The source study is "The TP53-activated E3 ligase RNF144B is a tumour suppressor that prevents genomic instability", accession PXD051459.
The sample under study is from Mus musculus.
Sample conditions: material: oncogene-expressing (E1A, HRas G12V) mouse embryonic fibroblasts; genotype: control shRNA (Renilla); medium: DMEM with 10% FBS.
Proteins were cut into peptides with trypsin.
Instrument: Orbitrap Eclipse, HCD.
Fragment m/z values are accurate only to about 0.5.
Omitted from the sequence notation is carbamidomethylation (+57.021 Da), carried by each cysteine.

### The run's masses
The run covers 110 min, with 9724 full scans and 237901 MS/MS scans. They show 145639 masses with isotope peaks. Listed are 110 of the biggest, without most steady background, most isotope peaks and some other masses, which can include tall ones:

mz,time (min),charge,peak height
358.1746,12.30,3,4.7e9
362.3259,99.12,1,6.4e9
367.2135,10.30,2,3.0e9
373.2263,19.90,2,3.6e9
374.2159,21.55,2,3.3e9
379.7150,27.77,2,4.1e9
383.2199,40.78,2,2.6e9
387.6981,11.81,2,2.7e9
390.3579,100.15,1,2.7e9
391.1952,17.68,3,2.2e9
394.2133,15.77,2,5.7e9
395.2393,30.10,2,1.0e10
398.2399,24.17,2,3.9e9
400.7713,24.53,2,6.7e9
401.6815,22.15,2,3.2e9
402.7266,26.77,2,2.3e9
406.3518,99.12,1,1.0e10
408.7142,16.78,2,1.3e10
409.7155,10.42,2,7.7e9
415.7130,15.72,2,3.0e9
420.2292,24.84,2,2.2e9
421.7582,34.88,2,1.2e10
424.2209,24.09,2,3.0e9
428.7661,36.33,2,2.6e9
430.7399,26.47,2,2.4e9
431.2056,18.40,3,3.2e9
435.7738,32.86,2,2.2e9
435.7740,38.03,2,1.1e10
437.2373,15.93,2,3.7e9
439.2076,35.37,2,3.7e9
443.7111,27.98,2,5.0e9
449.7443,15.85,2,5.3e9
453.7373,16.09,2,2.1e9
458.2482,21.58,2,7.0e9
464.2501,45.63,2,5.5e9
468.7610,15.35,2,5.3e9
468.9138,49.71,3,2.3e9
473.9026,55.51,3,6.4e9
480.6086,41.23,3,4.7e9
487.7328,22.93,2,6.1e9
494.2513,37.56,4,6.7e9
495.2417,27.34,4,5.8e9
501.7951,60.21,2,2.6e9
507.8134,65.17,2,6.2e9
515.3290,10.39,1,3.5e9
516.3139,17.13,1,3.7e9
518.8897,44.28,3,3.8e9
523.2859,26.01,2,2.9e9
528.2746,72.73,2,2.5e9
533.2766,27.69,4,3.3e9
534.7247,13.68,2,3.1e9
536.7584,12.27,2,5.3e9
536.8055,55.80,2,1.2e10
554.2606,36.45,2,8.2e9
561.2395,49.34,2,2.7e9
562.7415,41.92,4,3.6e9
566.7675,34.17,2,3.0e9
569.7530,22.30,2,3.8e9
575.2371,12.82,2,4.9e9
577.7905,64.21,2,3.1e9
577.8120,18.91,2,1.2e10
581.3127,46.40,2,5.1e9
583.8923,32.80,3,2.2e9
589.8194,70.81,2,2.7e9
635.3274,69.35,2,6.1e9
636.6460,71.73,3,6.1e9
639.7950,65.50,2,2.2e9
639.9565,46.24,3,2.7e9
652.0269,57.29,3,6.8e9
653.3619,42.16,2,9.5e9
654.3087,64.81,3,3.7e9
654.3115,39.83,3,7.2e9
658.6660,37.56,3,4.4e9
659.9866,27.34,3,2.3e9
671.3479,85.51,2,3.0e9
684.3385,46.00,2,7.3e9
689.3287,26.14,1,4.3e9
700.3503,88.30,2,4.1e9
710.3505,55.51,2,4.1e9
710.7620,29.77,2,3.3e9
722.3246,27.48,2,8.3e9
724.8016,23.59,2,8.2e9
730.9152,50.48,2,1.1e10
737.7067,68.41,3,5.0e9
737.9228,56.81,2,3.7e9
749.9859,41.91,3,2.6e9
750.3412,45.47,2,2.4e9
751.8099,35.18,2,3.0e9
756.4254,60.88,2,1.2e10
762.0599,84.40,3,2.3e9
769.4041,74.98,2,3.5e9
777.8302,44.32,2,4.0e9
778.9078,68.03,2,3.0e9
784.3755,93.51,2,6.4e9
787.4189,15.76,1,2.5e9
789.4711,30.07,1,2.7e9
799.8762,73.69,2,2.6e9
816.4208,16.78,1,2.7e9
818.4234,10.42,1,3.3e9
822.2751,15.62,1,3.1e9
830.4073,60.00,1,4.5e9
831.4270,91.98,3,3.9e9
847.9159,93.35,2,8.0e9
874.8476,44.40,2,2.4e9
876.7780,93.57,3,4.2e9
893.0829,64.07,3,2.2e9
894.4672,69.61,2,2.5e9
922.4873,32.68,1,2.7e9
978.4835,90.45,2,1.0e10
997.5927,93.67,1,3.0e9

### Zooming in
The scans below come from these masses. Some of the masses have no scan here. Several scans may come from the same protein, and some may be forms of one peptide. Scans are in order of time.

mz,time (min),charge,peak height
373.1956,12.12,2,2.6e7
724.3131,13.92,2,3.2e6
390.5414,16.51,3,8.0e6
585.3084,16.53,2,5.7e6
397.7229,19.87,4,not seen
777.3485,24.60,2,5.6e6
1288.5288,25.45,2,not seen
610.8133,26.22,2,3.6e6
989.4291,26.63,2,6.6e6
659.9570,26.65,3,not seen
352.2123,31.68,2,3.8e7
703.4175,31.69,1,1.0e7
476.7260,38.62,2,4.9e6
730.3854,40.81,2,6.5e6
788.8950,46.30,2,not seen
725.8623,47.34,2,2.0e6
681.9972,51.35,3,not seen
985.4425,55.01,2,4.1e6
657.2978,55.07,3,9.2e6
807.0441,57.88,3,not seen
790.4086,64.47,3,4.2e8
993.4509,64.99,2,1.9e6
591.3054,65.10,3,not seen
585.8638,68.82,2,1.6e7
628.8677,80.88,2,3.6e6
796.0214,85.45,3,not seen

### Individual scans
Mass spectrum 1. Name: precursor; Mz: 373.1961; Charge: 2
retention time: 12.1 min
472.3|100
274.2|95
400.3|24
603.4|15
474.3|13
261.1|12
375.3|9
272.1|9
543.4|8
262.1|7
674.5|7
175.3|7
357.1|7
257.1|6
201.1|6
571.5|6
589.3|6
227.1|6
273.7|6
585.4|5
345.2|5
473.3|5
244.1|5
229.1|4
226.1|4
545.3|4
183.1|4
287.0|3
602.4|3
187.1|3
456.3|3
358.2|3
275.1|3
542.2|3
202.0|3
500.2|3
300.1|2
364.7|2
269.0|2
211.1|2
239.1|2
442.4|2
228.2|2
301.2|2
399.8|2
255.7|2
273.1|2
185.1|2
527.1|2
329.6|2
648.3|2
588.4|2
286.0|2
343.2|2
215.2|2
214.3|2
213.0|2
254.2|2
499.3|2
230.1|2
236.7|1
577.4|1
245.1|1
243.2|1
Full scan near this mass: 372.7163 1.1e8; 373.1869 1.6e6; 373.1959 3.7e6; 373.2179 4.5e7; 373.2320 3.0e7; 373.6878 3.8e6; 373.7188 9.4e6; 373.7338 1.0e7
Peaks accounted for: y1 +R (175.3); y6 (674.5); b2 +AD (187.1); b4 +ST (375.3); b6 +PV (571.5); b4-H2O (357.1); a6 (543.4); y2 or b3 (274.2); y4 or b5 (472.3)
Interpretation: ADSTPVR 0.75; or EAAEGLR 0.05

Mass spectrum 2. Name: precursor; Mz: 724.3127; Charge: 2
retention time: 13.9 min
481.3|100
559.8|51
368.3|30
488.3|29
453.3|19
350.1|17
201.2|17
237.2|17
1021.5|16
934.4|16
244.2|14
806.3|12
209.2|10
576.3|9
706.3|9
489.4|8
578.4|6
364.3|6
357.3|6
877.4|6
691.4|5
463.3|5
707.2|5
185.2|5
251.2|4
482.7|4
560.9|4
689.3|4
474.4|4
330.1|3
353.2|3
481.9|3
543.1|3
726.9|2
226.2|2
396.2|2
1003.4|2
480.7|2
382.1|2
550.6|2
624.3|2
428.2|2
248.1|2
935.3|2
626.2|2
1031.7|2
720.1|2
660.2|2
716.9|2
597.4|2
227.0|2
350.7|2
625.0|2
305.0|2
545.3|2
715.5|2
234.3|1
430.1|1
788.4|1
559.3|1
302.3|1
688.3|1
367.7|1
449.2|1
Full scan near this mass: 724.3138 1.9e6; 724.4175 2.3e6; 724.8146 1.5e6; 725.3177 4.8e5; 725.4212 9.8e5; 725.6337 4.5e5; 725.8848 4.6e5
Peaks accounted for: y2 +TK (248.1); y6 (576.3); y7 +D (691.4); y8 +D (806.3); y9 +A (877.4); y10 +G (934.4); y11 +S (1021.5); y12²⁺ +P (559.8); b2 +AE (201.2); b3 +E (330.1); y11-H2O (1003.4); y10 isotope (935.3)
Interpretation: AEEPSGADDSPSGTK 0.99

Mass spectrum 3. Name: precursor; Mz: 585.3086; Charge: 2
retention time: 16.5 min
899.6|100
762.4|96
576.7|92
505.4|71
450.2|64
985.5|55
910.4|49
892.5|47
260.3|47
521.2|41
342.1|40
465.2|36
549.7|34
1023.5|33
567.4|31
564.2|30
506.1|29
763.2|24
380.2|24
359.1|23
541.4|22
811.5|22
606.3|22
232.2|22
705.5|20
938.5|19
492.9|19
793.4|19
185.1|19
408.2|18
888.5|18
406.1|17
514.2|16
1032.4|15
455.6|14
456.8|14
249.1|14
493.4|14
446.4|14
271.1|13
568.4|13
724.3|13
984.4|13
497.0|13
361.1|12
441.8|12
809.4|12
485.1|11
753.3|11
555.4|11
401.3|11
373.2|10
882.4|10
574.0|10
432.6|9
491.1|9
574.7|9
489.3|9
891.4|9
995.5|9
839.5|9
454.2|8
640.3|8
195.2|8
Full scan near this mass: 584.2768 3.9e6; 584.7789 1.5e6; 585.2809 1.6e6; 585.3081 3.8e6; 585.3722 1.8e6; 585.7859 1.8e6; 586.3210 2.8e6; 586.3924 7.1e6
Peaks accounted for: y2 +LK (260.3); y3 +V (359.1); y4 +S (446.4); y5 +C (606.3); y6 +V (705.5); y7 +G (762.4); y8 +H (899.6); y8²⁺ (450.2); y10²⁺ +AQ (549.7); b3 +AAQ (271.1); b4 +H (408.2); b5 +G (465.2); b6 +V (564.2); b7 +C (724.3); b8 +S (811.5); b9 +V (910.4); b10 +L (1023.5); b8-H2O (793.4); a4 (380.2); p-H2O²⁺ (576.7); y7 isotope (763.2)
Interpretation: AAQHGVCSVLK 0.99

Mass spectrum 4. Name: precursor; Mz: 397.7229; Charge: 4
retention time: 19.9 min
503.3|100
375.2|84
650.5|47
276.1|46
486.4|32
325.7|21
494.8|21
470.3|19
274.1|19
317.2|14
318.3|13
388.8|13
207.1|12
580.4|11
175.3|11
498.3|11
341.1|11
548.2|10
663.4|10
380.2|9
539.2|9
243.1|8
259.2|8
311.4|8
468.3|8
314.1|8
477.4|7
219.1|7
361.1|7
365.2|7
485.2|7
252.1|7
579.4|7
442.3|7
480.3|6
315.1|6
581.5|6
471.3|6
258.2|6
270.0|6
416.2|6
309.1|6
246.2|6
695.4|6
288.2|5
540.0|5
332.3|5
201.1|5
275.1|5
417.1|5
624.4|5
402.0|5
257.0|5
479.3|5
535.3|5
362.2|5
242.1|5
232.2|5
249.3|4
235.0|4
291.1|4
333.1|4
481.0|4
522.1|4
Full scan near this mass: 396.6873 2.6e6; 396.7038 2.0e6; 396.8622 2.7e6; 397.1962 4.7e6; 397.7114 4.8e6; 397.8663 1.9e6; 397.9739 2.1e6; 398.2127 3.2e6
Peaks accounted for: y1 +R (175.3); y2 +V (274.1); y4 +HS (498.3); y6²⁺ +LH (375.2); y8²⁺ +QE (503.3); b3 +RLA (341.1); b4 +E (470.3); b4 isotope (471.3)
Interpretation: RLAEIQELHHSVR 0.99

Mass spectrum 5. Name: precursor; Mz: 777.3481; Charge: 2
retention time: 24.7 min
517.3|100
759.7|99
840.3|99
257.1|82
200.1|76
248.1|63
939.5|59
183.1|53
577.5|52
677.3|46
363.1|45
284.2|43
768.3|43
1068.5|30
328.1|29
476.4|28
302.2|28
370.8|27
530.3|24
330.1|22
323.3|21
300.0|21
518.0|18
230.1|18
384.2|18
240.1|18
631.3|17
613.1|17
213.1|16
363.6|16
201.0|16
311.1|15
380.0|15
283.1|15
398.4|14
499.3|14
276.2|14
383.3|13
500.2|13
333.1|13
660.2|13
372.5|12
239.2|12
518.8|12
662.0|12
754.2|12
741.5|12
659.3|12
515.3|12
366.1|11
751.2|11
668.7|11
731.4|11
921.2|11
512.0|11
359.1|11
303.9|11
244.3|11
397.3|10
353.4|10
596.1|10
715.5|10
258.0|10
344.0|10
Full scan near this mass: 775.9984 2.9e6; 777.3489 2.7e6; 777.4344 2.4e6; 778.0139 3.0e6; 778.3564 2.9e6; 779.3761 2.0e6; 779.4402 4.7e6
Peaks accounted for: y2 +EK (276.2); y3 +G (333.1); y5 +PS (517.3); y6 +C (677.3); y7 +Y (840.3); y8 +V (939.5); y9 +E (1068.5); b2 +AQ (200.1); b3 +G (257.1); b4 +A (328.1); y5-H2O (499.3); y6-H2O (659.3); b2-NH3 (183.1); b3-H2O (239.2); b3-NH3 (240.1); b4-NH3 (311.1); p-H2O²⁺ (768.3)
Interpretation: AQGATGEVYCPSGEK 0.99

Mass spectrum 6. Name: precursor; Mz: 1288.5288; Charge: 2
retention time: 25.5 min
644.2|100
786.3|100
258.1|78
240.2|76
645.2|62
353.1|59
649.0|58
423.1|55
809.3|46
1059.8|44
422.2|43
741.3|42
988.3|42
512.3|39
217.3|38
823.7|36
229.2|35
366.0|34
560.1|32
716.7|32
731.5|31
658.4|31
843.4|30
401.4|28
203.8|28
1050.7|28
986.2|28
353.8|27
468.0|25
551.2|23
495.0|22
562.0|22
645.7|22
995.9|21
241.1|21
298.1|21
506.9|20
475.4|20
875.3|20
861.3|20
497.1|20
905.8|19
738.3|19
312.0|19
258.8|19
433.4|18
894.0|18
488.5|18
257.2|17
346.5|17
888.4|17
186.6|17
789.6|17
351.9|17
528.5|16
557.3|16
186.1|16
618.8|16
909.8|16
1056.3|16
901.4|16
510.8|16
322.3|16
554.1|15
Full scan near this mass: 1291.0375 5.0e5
Peaks accounted for: y4 (433.4); y5 +E (562.0); y6 +S (649.0); y7 +H (786.3); y8 +D (901.4); y13²⁺ (716.7); y15²⁺ +GE (809.3); y20²⁺ (1059.8); b2 +EQ (258.1); y10-NH3 (1056.3); b2-H2O (240.2); b3-H2O (353.1)
Interpretation: EQLSEVEGSGEDDQGDDHSESAQK 0.99

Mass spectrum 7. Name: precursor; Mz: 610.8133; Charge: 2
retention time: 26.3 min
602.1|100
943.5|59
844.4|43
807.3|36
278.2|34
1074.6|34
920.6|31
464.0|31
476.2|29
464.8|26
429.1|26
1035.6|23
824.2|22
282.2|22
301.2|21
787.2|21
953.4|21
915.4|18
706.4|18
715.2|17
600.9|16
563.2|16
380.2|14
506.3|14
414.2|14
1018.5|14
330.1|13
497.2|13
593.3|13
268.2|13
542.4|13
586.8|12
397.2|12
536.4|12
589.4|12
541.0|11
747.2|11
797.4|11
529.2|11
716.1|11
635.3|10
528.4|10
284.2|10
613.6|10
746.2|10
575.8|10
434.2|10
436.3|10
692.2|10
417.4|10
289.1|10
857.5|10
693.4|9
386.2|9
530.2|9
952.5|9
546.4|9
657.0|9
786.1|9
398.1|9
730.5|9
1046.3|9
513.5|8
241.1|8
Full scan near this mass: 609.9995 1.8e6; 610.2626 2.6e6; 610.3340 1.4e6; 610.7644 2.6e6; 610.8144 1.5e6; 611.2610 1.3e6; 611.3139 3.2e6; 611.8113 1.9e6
Peaks accounted for: y2 +MK (278.2); y4 +EV (506.3); y5 +E (635.3); y6 +A (706.4); y7 +T (807.3); y8 +L (920.6); y9 +D (1035.6); b3 +KGD (301.2); b8 (844.4); b9 +V (943.5); b10 +M (1074.6); y9-NH3 (1018.5); b3-NH3 (284.2); b4-NH3 (397.2); b5-H2O (497.2); a4 (386.2); p-H2O²⁺ (602.1)
Interpretation: KGDLTAEEVMK 0.99

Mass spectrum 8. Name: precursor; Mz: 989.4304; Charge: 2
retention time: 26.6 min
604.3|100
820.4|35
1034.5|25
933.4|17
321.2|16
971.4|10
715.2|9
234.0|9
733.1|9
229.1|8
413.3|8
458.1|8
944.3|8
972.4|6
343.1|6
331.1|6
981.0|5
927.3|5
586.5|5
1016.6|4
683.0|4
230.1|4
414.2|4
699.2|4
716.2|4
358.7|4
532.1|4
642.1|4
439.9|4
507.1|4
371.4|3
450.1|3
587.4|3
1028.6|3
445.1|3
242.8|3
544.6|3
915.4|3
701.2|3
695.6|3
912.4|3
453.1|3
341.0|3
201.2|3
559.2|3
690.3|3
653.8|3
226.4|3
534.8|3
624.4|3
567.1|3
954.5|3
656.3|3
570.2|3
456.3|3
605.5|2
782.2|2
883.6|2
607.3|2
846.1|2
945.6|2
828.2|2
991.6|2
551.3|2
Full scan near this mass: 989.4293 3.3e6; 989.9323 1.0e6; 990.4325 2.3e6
Peaks accounted for: y2 +SK (234.0); y3 +S (321.2); y6 +PGE (604.3); y7 +E (733.1); y8 +S (820.4); y9 +L (933.4); y10 +T (1034.5); b2 +VE (229.1); b3 +N (343.1); b4 +D (458.1); b6 +EN (701.2); b8 +NE (944.3); y7-H2O (715.2); y9-H2O (915.4); b5-NH3 (570.2); b8-NH3 (927.3); a2 (201.2); a5 (559.2); y6 isotope (605.5); y7-H2O isotope (716.2)
Interpretation: VENDENNETLSEPGESSK 0.99

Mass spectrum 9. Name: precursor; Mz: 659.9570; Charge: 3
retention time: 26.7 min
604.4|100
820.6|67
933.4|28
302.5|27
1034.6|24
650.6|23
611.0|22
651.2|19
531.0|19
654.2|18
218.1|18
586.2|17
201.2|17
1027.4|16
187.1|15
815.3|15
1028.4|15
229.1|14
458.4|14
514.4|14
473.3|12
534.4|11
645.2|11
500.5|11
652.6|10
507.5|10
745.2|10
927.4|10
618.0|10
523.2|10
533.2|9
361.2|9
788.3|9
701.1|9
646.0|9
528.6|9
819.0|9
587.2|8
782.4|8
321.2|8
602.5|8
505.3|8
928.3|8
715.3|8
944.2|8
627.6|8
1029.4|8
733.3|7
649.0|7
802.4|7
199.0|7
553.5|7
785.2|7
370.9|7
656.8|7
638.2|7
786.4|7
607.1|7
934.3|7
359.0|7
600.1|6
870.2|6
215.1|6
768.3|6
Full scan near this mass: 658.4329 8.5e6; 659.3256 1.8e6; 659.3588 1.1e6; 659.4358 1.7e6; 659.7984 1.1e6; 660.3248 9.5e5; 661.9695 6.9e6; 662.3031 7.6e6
The same neutral mass as scan 8, in a different charge state and at about the same time. Shared peaks include scan 8's b2, y3, y6, y7, y9 and y10.
Peaks accounted for: y3 +SSK (321.2); y5 +GE (507.5); y6 +P (604.4); y7 +E (733.3); y9 +LS (933.4); y10 +T (1034.6); b2 +VE (229.1); b7 (815.3); b9²⁺ +ET (523.2); y7-H2O (715.3); y8-H2O (802.4); b8-NH3 (927.4); b9-H2O (1027.4); b9-H2O²⁺ (514.4); a2 (201.2); b4 or y9-H2O²⁺ (458.4); y8 or b15-H2O²⁺ (820.6); p-H2O³⁺ (654.2); y9 isotope (934.3)
Interpretation: VENDENNETLSEPGESSK 0.99

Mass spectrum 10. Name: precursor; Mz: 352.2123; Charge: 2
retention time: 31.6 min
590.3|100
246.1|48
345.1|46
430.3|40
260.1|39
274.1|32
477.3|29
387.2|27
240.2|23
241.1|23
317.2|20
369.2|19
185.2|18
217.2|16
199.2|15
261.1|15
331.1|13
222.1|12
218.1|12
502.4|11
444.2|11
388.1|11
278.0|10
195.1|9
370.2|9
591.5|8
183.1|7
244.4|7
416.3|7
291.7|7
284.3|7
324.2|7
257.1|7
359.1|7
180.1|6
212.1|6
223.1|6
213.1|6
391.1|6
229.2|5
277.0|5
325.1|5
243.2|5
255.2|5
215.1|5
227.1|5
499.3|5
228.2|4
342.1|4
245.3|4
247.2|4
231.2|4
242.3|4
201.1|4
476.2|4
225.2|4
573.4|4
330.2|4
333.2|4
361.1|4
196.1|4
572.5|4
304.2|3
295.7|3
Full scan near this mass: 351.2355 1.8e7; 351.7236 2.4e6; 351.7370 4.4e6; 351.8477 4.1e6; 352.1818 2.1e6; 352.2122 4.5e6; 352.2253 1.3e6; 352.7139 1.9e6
Peaks accounted for: y2 +IK (260.1); y3 +A (331.1); y4 or b5 (444.2)
Interpretation: MAGIAIK 0.85

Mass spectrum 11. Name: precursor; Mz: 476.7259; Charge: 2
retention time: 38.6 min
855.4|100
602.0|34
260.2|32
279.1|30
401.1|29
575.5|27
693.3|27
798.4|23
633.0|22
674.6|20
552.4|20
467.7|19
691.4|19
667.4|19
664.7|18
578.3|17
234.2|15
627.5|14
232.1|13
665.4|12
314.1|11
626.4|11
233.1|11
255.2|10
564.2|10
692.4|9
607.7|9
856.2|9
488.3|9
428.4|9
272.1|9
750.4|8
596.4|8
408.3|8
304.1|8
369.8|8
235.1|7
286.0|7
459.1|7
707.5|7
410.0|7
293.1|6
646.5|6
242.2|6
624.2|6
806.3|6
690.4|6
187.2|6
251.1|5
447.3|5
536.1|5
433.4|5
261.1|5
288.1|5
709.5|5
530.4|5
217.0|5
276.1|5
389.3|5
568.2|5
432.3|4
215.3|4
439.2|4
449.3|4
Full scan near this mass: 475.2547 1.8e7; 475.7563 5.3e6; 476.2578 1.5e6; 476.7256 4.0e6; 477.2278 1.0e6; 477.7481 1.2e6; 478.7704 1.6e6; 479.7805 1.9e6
Peaks accounted for: y2 +LK (260.2); y3 +E (389.3); y4 +Y (552.4); y5 +D (667.4); y6 +M (798.4); y7 +G (855.4); y7²⁺ (428.4); b3 +PGM (286.0); b4 +D (401.1); b5 +Y (564.2); b6 +E (693.3); b7 +L (806.3); y2-H2O (242.2); p-H2O²⁺ (467.7); y7 isotope (856.2)
Interpretation: PGMDYELK 0.99

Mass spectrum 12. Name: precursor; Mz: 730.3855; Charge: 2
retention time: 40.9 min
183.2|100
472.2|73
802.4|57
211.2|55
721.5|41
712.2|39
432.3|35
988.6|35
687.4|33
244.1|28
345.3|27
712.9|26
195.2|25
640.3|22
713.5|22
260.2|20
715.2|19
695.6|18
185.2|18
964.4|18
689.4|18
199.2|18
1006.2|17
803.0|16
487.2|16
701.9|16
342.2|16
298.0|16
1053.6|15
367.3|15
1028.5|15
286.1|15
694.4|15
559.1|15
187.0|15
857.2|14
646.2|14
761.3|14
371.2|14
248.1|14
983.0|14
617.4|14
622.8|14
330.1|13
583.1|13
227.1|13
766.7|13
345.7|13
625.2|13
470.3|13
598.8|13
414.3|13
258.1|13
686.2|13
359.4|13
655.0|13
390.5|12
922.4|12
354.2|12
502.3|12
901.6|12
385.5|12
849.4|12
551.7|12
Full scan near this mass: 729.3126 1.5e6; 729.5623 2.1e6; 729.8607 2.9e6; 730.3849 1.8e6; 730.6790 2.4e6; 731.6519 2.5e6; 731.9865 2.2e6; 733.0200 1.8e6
Peaks accounted for: y2 +TK (248.1); y3 +P (345.3); y4 +S (432.3); y6 +QE (689.4); y7 +L (802.4); y8 +V (901.6); y9 +S (988.6); b2 +PL (211.2); b5 +SSS (472.2); b10 (1028.5); y4-H2O (414.3); b4-H2O (367.3); b7-H2O (640.3); a2 (183.2); p-H2O²⁺ (721.5)
Interpretation: PLSSSSVLQESPTK 0.99

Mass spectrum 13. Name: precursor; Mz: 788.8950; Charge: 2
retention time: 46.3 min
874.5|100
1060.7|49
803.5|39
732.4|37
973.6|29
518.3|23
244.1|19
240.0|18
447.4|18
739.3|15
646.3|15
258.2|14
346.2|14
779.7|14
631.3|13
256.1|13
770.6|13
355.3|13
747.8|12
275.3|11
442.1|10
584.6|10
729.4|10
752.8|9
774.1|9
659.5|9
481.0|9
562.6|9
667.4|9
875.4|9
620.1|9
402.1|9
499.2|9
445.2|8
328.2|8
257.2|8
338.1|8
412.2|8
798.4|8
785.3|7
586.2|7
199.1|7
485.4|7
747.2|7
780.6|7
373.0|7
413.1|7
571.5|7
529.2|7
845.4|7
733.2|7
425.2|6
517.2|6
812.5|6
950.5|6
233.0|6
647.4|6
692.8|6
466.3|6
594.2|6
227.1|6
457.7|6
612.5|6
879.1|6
Peaks accounted for: y2 +QK (275.3); y3 +A (346.2); y4 +T (447.4); y5 +A (518.3); y6 +L (631.3); y7 +T (732.4); y8 +A (803.5); y9 +A (874.5); y10 +V (973.6); y11 +S (1060.7); b4 (402.1); b5 +D (517.2); b9 (845.4); y2-NH3 (258.2); y3-H2O (328.2); b3-H2O (256.1); b5-H2O (499.2); b6-H2O (586.2); y7 isotope (733.2); y9 isotope (875.4)
Interpretation: GSEQDSVAATLATAQK 0.99

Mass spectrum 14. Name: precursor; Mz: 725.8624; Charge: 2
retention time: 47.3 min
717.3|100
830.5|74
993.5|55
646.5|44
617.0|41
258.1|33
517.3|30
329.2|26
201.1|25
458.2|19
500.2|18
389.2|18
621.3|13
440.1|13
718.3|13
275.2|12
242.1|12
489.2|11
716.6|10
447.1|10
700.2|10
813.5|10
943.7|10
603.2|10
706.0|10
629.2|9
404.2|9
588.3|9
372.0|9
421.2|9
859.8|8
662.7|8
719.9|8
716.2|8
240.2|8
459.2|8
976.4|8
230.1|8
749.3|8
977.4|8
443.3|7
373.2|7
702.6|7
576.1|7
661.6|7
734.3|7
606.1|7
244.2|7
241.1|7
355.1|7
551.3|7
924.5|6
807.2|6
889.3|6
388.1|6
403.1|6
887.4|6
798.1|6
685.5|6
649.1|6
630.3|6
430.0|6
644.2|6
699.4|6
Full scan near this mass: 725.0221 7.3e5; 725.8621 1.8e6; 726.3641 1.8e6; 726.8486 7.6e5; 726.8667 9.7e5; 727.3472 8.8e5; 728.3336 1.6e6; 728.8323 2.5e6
Peaks accounted for: y2 +QK (275.2); y3 +N (389.2); y4 +Q (517.3); y5 +E (646.5); y7 +LA (830.5); y8 +Y (993.5); b2 +SL (201.1); b3 +Q (329.2); b4 +E (458.2); b5 +Y (621.3); b6 +L (734.3); y2-NH3 (258.1); y4-NH3 (500.2); y5-NH3 (629.2); y6-H2O (699.4); y10-H2O²⁺ (617.0); b4-H2O (440.1); b5-H2O (603.2)
Interpretation: SLQEYLAEQNQK 0.99

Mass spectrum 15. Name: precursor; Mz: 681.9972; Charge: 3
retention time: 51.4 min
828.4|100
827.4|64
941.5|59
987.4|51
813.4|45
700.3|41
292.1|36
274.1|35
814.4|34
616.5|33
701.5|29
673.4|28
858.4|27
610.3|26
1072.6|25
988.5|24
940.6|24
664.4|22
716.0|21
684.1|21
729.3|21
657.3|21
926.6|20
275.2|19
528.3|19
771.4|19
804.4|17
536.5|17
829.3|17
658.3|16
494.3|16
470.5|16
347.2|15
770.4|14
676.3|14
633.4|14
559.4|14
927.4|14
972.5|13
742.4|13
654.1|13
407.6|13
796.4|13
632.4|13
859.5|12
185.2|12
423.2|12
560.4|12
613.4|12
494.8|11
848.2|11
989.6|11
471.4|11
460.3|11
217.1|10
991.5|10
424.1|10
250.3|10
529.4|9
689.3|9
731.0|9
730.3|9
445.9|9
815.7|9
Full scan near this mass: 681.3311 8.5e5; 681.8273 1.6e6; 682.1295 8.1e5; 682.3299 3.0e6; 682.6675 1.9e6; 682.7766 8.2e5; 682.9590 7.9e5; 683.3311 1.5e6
Peaks accounted for: y5 (613.4); y6 +S (700.3); y7 +L (813.4); y8 +I (926.6); b7 (729.3); b9 +EE (987.4); b9²⁺ (494.3); b11²⁺ +MI (616.5); y7-NH3 (796.4); b17-H2O²⁺ (940.6); b8 or y15²⁺ (858.4); b7 isotope (730.3); y8 isotope (927.4); b9 isotope (988.5)
Interpretation: RATDN[+0.9840]GLEEMILSSNHQK 0.90

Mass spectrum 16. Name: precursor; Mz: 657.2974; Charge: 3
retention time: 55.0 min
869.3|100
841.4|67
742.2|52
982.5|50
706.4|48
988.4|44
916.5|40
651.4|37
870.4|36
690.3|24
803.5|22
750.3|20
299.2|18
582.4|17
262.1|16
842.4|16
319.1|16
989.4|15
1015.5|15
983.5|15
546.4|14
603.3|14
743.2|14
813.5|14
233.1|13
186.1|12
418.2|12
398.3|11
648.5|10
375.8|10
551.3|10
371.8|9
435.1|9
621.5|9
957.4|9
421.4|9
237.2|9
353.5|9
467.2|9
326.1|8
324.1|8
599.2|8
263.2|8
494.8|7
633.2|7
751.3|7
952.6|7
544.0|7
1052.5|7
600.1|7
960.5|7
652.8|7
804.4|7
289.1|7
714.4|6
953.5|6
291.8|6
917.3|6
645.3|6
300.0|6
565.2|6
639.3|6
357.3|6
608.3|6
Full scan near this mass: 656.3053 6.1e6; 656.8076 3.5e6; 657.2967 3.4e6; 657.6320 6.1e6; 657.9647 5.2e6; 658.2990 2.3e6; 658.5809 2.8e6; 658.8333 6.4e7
Peaks accounted for: y2 +DK (262.1); y3 +G (319.1); y4 +V (418.2); y5 +Q (546.4); y6 +C (706.4); y7 +Y (869.3); y8 +I (982.5); b2 +HV (237.2); b4 +TE (467.2); b5 +D (582.4); b5²⁺ (291.8); b6 +C (742.2); b6²⁺ (371.8); b7 +V (841.4); b7²⁺ (421.4); b8 +F (988.4); b8²⁺ (494.8); b9²⁺ +I (551.3); p-H2O³⁺ (651.4); b6 isotope (743.2); b7 isotope (842.4); y7 isotope (870.4); y8 isotope (983.5); b8 isotope (989.4)
Interpretation: HVTEDCVFIYCQVGDK 0.99

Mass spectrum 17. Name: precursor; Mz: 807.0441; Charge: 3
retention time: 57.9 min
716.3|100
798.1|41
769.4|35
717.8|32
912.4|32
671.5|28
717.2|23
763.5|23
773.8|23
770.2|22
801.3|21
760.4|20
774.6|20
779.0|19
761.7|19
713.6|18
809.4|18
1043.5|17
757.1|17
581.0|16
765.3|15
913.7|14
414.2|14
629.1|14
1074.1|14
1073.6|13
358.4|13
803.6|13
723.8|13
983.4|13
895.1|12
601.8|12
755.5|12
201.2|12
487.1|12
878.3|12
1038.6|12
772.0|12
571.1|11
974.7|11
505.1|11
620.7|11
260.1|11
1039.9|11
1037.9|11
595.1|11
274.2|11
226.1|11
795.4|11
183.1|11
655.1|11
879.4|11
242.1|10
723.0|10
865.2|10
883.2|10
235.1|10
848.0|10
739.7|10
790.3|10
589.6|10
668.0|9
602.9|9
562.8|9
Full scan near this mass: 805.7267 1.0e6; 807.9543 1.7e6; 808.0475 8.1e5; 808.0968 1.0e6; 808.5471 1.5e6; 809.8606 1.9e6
Peaks accounted for: y5 (505.1); y7 +PN (716.3); y14²⁺ (773.8); y16²⁺ +YI (912.4); y18²⁺ +N[+0.9840]H (1037.9); y19²⁺ +A (1073.6); y20³⁺ +C (769.4); b2 +IC (274.2); b6 (760.4); b10²⁺ (601.8); p-H2O³⁺ (801.3); y7 isotope (717.2)
Interpretation: ICAN[+0.9840]HYITPMMELKPNAGSDR 0.55

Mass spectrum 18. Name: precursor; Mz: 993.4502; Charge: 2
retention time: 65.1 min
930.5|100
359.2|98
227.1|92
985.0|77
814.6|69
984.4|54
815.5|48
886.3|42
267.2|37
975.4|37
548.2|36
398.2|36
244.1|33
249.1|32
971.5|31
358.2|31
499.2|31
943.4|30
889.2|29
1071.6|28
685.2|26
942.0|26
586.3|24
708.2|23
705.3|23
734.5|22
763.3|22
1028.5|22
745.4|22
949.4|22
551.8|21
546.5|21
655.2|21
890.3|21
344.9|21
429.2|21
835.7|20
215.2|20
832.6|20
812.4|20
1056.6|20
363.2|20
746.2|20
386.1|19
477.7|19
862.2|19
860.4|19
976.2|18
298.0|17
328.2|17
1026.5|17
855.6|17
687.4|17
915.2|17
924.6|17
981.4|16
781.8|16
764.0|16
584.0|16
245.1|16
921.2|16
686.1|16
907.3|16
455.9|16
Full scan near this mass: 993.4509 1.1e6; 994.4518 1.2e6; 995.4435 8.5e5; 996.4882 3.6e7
Peaks accounted for: y3 +PSR (359.2); y5 +NI (586.3); y6 +V (685.2); y7 +E (814.6); y8 +E (943.4); y9 +Q (1071.6); b2 +PE (227.1); b3 +M (358.2); b6 +PEA (655.2); b8 +ME (915.2); b9-NH3 (1026.5); p-H2O²⁺ (984.4)
Interpretation: PEMPEAMEQEEVNIPSR 0.99

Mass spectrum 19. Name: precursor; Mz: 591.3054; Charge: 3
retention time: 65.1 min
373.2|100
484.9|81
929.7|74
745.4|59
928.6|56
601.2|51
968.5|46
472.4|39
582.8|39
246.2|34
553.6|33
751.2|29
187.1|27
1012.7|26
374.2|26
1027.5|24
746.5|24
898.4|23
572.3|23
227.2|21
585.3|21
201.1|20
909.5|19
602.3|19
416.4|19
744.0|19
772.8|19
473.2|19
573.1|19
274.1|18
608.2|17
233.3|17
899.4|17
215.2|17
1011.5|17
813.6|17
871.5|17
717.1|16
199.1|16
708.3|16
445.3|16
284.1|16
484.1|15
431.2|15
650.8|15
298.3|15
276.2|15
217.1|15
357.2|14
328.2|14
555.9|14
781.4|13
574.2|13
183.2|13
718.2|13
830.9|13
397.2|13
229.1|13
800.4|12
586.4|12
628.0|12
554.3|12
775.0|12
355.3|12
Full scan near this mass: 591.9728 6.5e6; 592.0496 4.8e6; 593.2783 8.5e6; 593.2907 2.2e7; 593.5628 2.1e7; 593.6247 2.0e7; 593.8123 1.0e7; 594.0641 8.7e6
Peaks accounted for: y2 +EK (276.2); y3 +P (373.2); y3²⁺ (187.1); y4 +V (472.4); y5 +I (585.3); y6 +C (745.4); y12²⁺ (708.3); b2 +SL (201.1); b3 +R (357.2); b5 +PF (601.2); b8 +PDD (928.6); b9 +V (1027.5); b14²⁺ (813.6); b11²⁺ or y11-H2O²⁺ (650.8); y3 isotope (374.2); b5 isotope (602.3); y6 isotope (746.5)
Interpretation: SLRPFPDDVCIVPEK 0.99

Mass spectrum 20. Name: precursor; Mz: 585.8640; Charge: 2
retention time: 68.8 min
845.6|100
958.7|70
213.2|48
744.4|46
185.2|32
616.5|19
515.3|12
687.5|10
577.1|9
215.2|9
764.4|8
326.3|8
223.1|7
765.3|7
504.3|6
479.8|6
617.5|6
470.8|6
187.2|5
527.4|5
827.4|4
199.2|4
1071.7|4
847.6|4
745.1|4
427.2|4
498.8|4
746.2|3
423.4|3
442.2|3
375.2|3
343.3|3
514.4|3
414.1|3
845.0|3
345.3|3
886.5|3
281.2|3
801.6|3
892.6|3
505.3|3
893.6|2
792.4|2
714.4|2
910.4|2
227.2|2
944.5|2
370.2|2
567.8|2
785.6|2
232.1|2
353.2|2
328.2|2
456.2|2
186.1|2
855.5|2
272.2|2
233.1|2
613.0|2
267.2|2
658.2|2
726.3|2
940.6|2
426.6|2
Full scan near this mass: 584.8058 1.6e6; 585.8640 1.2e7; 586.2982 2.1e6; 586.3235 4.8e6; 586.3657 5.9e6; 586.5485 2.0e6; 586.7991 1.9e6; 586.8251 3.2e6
Peaks accounted for: y2 +GR (232.1); y3 +L (345.3); y5 +GL (515.3); y6 +T (616.5); y7 +A (687.5); y8 +G (744.4); y9 +T (845.6); y9²⁺ (423.4); y10 +I (958.7); y11 +L (1071.7); b2 +VL (213.2); b3 +I (326.3); b4 +T (427.2); y2-NH3 (215.2); y3-NH3 (328.2); y9-H2O (827.4); y10-H2O (940.6); a2 (185.2); p-H2O²⁺ (577.1); y6 isotope (617.5)
Interpretation: VLITGATGLLGR 0.99

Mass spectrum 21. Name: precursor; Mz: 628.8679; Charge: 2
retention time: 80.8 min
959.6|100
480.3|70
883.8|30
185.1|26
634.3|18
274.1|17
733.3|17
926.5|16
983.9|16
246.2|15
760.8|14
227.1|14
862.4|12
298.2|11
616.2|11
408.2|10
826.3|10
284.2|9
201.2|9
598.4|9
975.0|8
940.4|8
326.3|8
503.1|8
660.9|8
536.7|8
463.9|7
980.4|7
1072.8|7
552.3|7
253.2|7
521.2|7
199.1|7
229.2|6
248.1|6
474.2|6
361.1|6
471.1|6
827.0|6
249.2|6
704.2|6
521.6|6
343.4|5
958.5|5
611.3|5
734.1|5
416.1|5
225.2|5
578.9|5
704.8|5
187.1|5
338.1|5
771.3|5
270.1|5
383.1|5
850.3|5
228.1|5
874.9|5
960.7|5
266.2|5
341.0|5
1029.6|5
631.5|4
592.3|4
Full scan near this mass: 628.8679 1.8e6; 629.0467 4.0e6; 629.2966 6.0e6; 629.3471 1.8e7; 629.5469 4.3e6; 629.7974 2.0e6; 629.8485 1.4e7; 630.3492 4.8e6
Peaks accounted for: y2 +TK (248.1); y3 +C (408.2); y4 +L (521.2); y5 +I (634.3); y6 +V (733.3); y7 +E (862.4); y8 +P (959.6); y8²⁺ (480.3); b2 +AL (185.1); b3 +I (298.2); y4-H2O (503.1); a3 (270.1); y6 isotope (734.1); y8 isotope (960.7)
Interpretation: ALIPEVILCTK 0.99

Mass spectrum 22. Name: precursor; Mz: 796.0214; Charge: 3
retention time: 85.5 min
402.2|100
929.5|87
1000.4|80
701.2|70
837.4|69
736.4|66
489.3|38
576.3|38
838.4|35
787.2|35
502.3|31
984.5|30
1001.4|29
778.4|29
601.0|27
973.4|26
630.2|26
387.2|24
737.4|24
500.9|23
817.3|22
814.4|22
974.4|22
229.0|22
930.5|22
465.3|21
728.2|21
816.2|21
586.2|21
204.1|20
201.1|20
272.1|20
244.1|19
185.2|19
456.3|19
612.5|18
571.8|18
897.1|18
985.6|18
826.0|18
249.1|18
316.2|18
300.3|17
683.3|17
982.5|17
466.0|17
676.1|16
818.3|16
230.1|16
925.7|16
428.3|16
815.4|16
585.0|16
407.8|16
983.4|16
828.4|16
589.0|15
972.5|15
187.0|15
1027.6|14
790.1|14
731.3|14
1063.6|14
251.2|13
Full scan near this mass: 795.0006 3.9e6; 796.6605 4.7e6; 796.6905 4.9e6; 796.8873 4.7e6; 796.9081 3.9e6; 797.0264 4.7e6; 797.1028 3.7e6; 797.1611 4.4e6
Peaks accounted for: y2 +GK (204.1); y4 +PT (402.2); y5 +S (489.3); y6 +S (576.3); y7 +C (736.4); y8 +T (837.4); y9 +F (984.5); y15²⁺ (787.2); b2 +PM (229.0); b4 +GT (387.2); b5 +D (502.3); b6 +Q (630.2); b7 +A (701.2); b8 +I (814.4); b9 +D (929.5); b12²⁺ +ALS (601.0); b16²⁺ (826.0); b7-H2O (683.3); b10-H2O (982.5); b17-H2O²⁺ (897.1); a2 (201.1); a10 (972.5); b10 or y19²⁺ (1000.4); p-H2O³⁺ (790.1); y7 isotope (737.4); y8 isotope (838.4); b9 isotope (930.5); y9 isotope (985.6)
Interpretation: PMGTDQAIDALSSDFTCSSPTGK 0.99

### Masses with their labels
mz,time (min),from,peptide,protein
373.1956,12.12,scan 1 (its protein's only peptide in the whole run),ADSTPVR (uncertain),"Uncharacterized protein (Q8C347), if the peptide is right (rests on one peptide)"
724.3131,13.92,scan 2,AEEPSGADDSPSGTK,Zc3h11a
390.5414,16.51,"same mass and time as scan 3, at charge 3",AAQHGVCSVLK,Rrp12
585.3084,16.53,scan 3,AAQHGVCSVLK,Rrp12
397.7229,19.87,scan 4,RLAEIQELHHSVR,Ccdc22
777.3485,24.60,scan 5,AQGATGEVYCPSGEK,Irf2bpl
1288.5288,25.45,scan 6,EQLSEVEGSGEDDQGDDHSESAQK,Usp4
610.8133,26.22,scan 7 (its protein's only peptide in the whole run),KGDLTAEEVMK,Uncharacterized protein KIAA1143 homolog (Q8K039) (rests on one peptide)
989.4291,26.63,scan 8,VENDENNETLSEPGESSK,Sfr1
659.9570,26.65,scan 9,VENDENNETLSEPGESSK,Sfr1
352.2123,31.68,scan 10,MAGIAIK,Capn2
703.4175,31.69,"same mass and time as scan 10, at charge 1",MAGIAIK,Capn2
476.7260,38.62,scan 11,PGMDYELK,Irf2bpl
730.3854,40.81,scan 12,PLSSSSVLQESPTK,Zc3h11a
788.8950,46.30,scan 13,GSEQDSVAATLATAQK,Cc2d1b
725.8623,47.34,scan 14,SLQEYLAEQNQK,Psap
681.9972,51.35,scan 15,RATDN[+0.9840]GLEEMILSSNHQK,Zc3hav1
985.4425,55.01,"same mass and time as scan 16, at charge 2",HVTEDCVFIYCQVGDK,Txndc17
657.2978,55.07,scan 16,HVTEDCVFIYCQVGDK,Txndc17
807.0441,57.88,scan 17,ICAN[+0.9840]HYITPMMELKPNAGSDR (uncertain),"Ranbp1, if the peptide is right"
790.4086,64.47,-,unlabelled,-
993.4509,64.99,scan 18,PEMPEAMEQEEVNIPSR,Mat2b
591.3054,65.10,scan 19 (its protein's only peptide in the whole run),SLRPFPDDVCIVPEK,Etv4 (rests on one peptide)
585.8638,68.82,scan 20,VLITGATGLLGR,Mat2b (or a close relative)
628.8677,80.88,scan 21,ALIPEVILCTK,Rrp12
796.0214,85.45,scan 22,PMGTDQAIDALSSDFTCSSPTGK,Cast

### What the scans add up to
- Scans 2 and 12: 2 peptides of Zinc finger CCCH domain-containing protein 11A (Zc3h11a, Q6NZF1). These scans cover residues 358-372 and 667-680 of its 792 residues.
- Scans 3 and 21: 2 peptides of RRP12-like protein (Rrp12, Q6P5B0). These scans cover residues 255-265 and 858-868 of its 1295 residues.
- Scans 5 and 11: 2 peptides of Probable E3 ubiquitin-protein ligase IRF2BPL (Irf2bpl, Q8K3X4). These scans cover residues 390-397 and 728-742 of its 775 residues.
- Scans 18 and 20: 2 peptides of Isoform 2 of Methionine adenosyltransferase 2 subunit beta (Mat2b, Q99LB6-2). These scans cover residues 2-18 and 20-31 of its 323 residues. 1 of the peptides could also come from a close relative.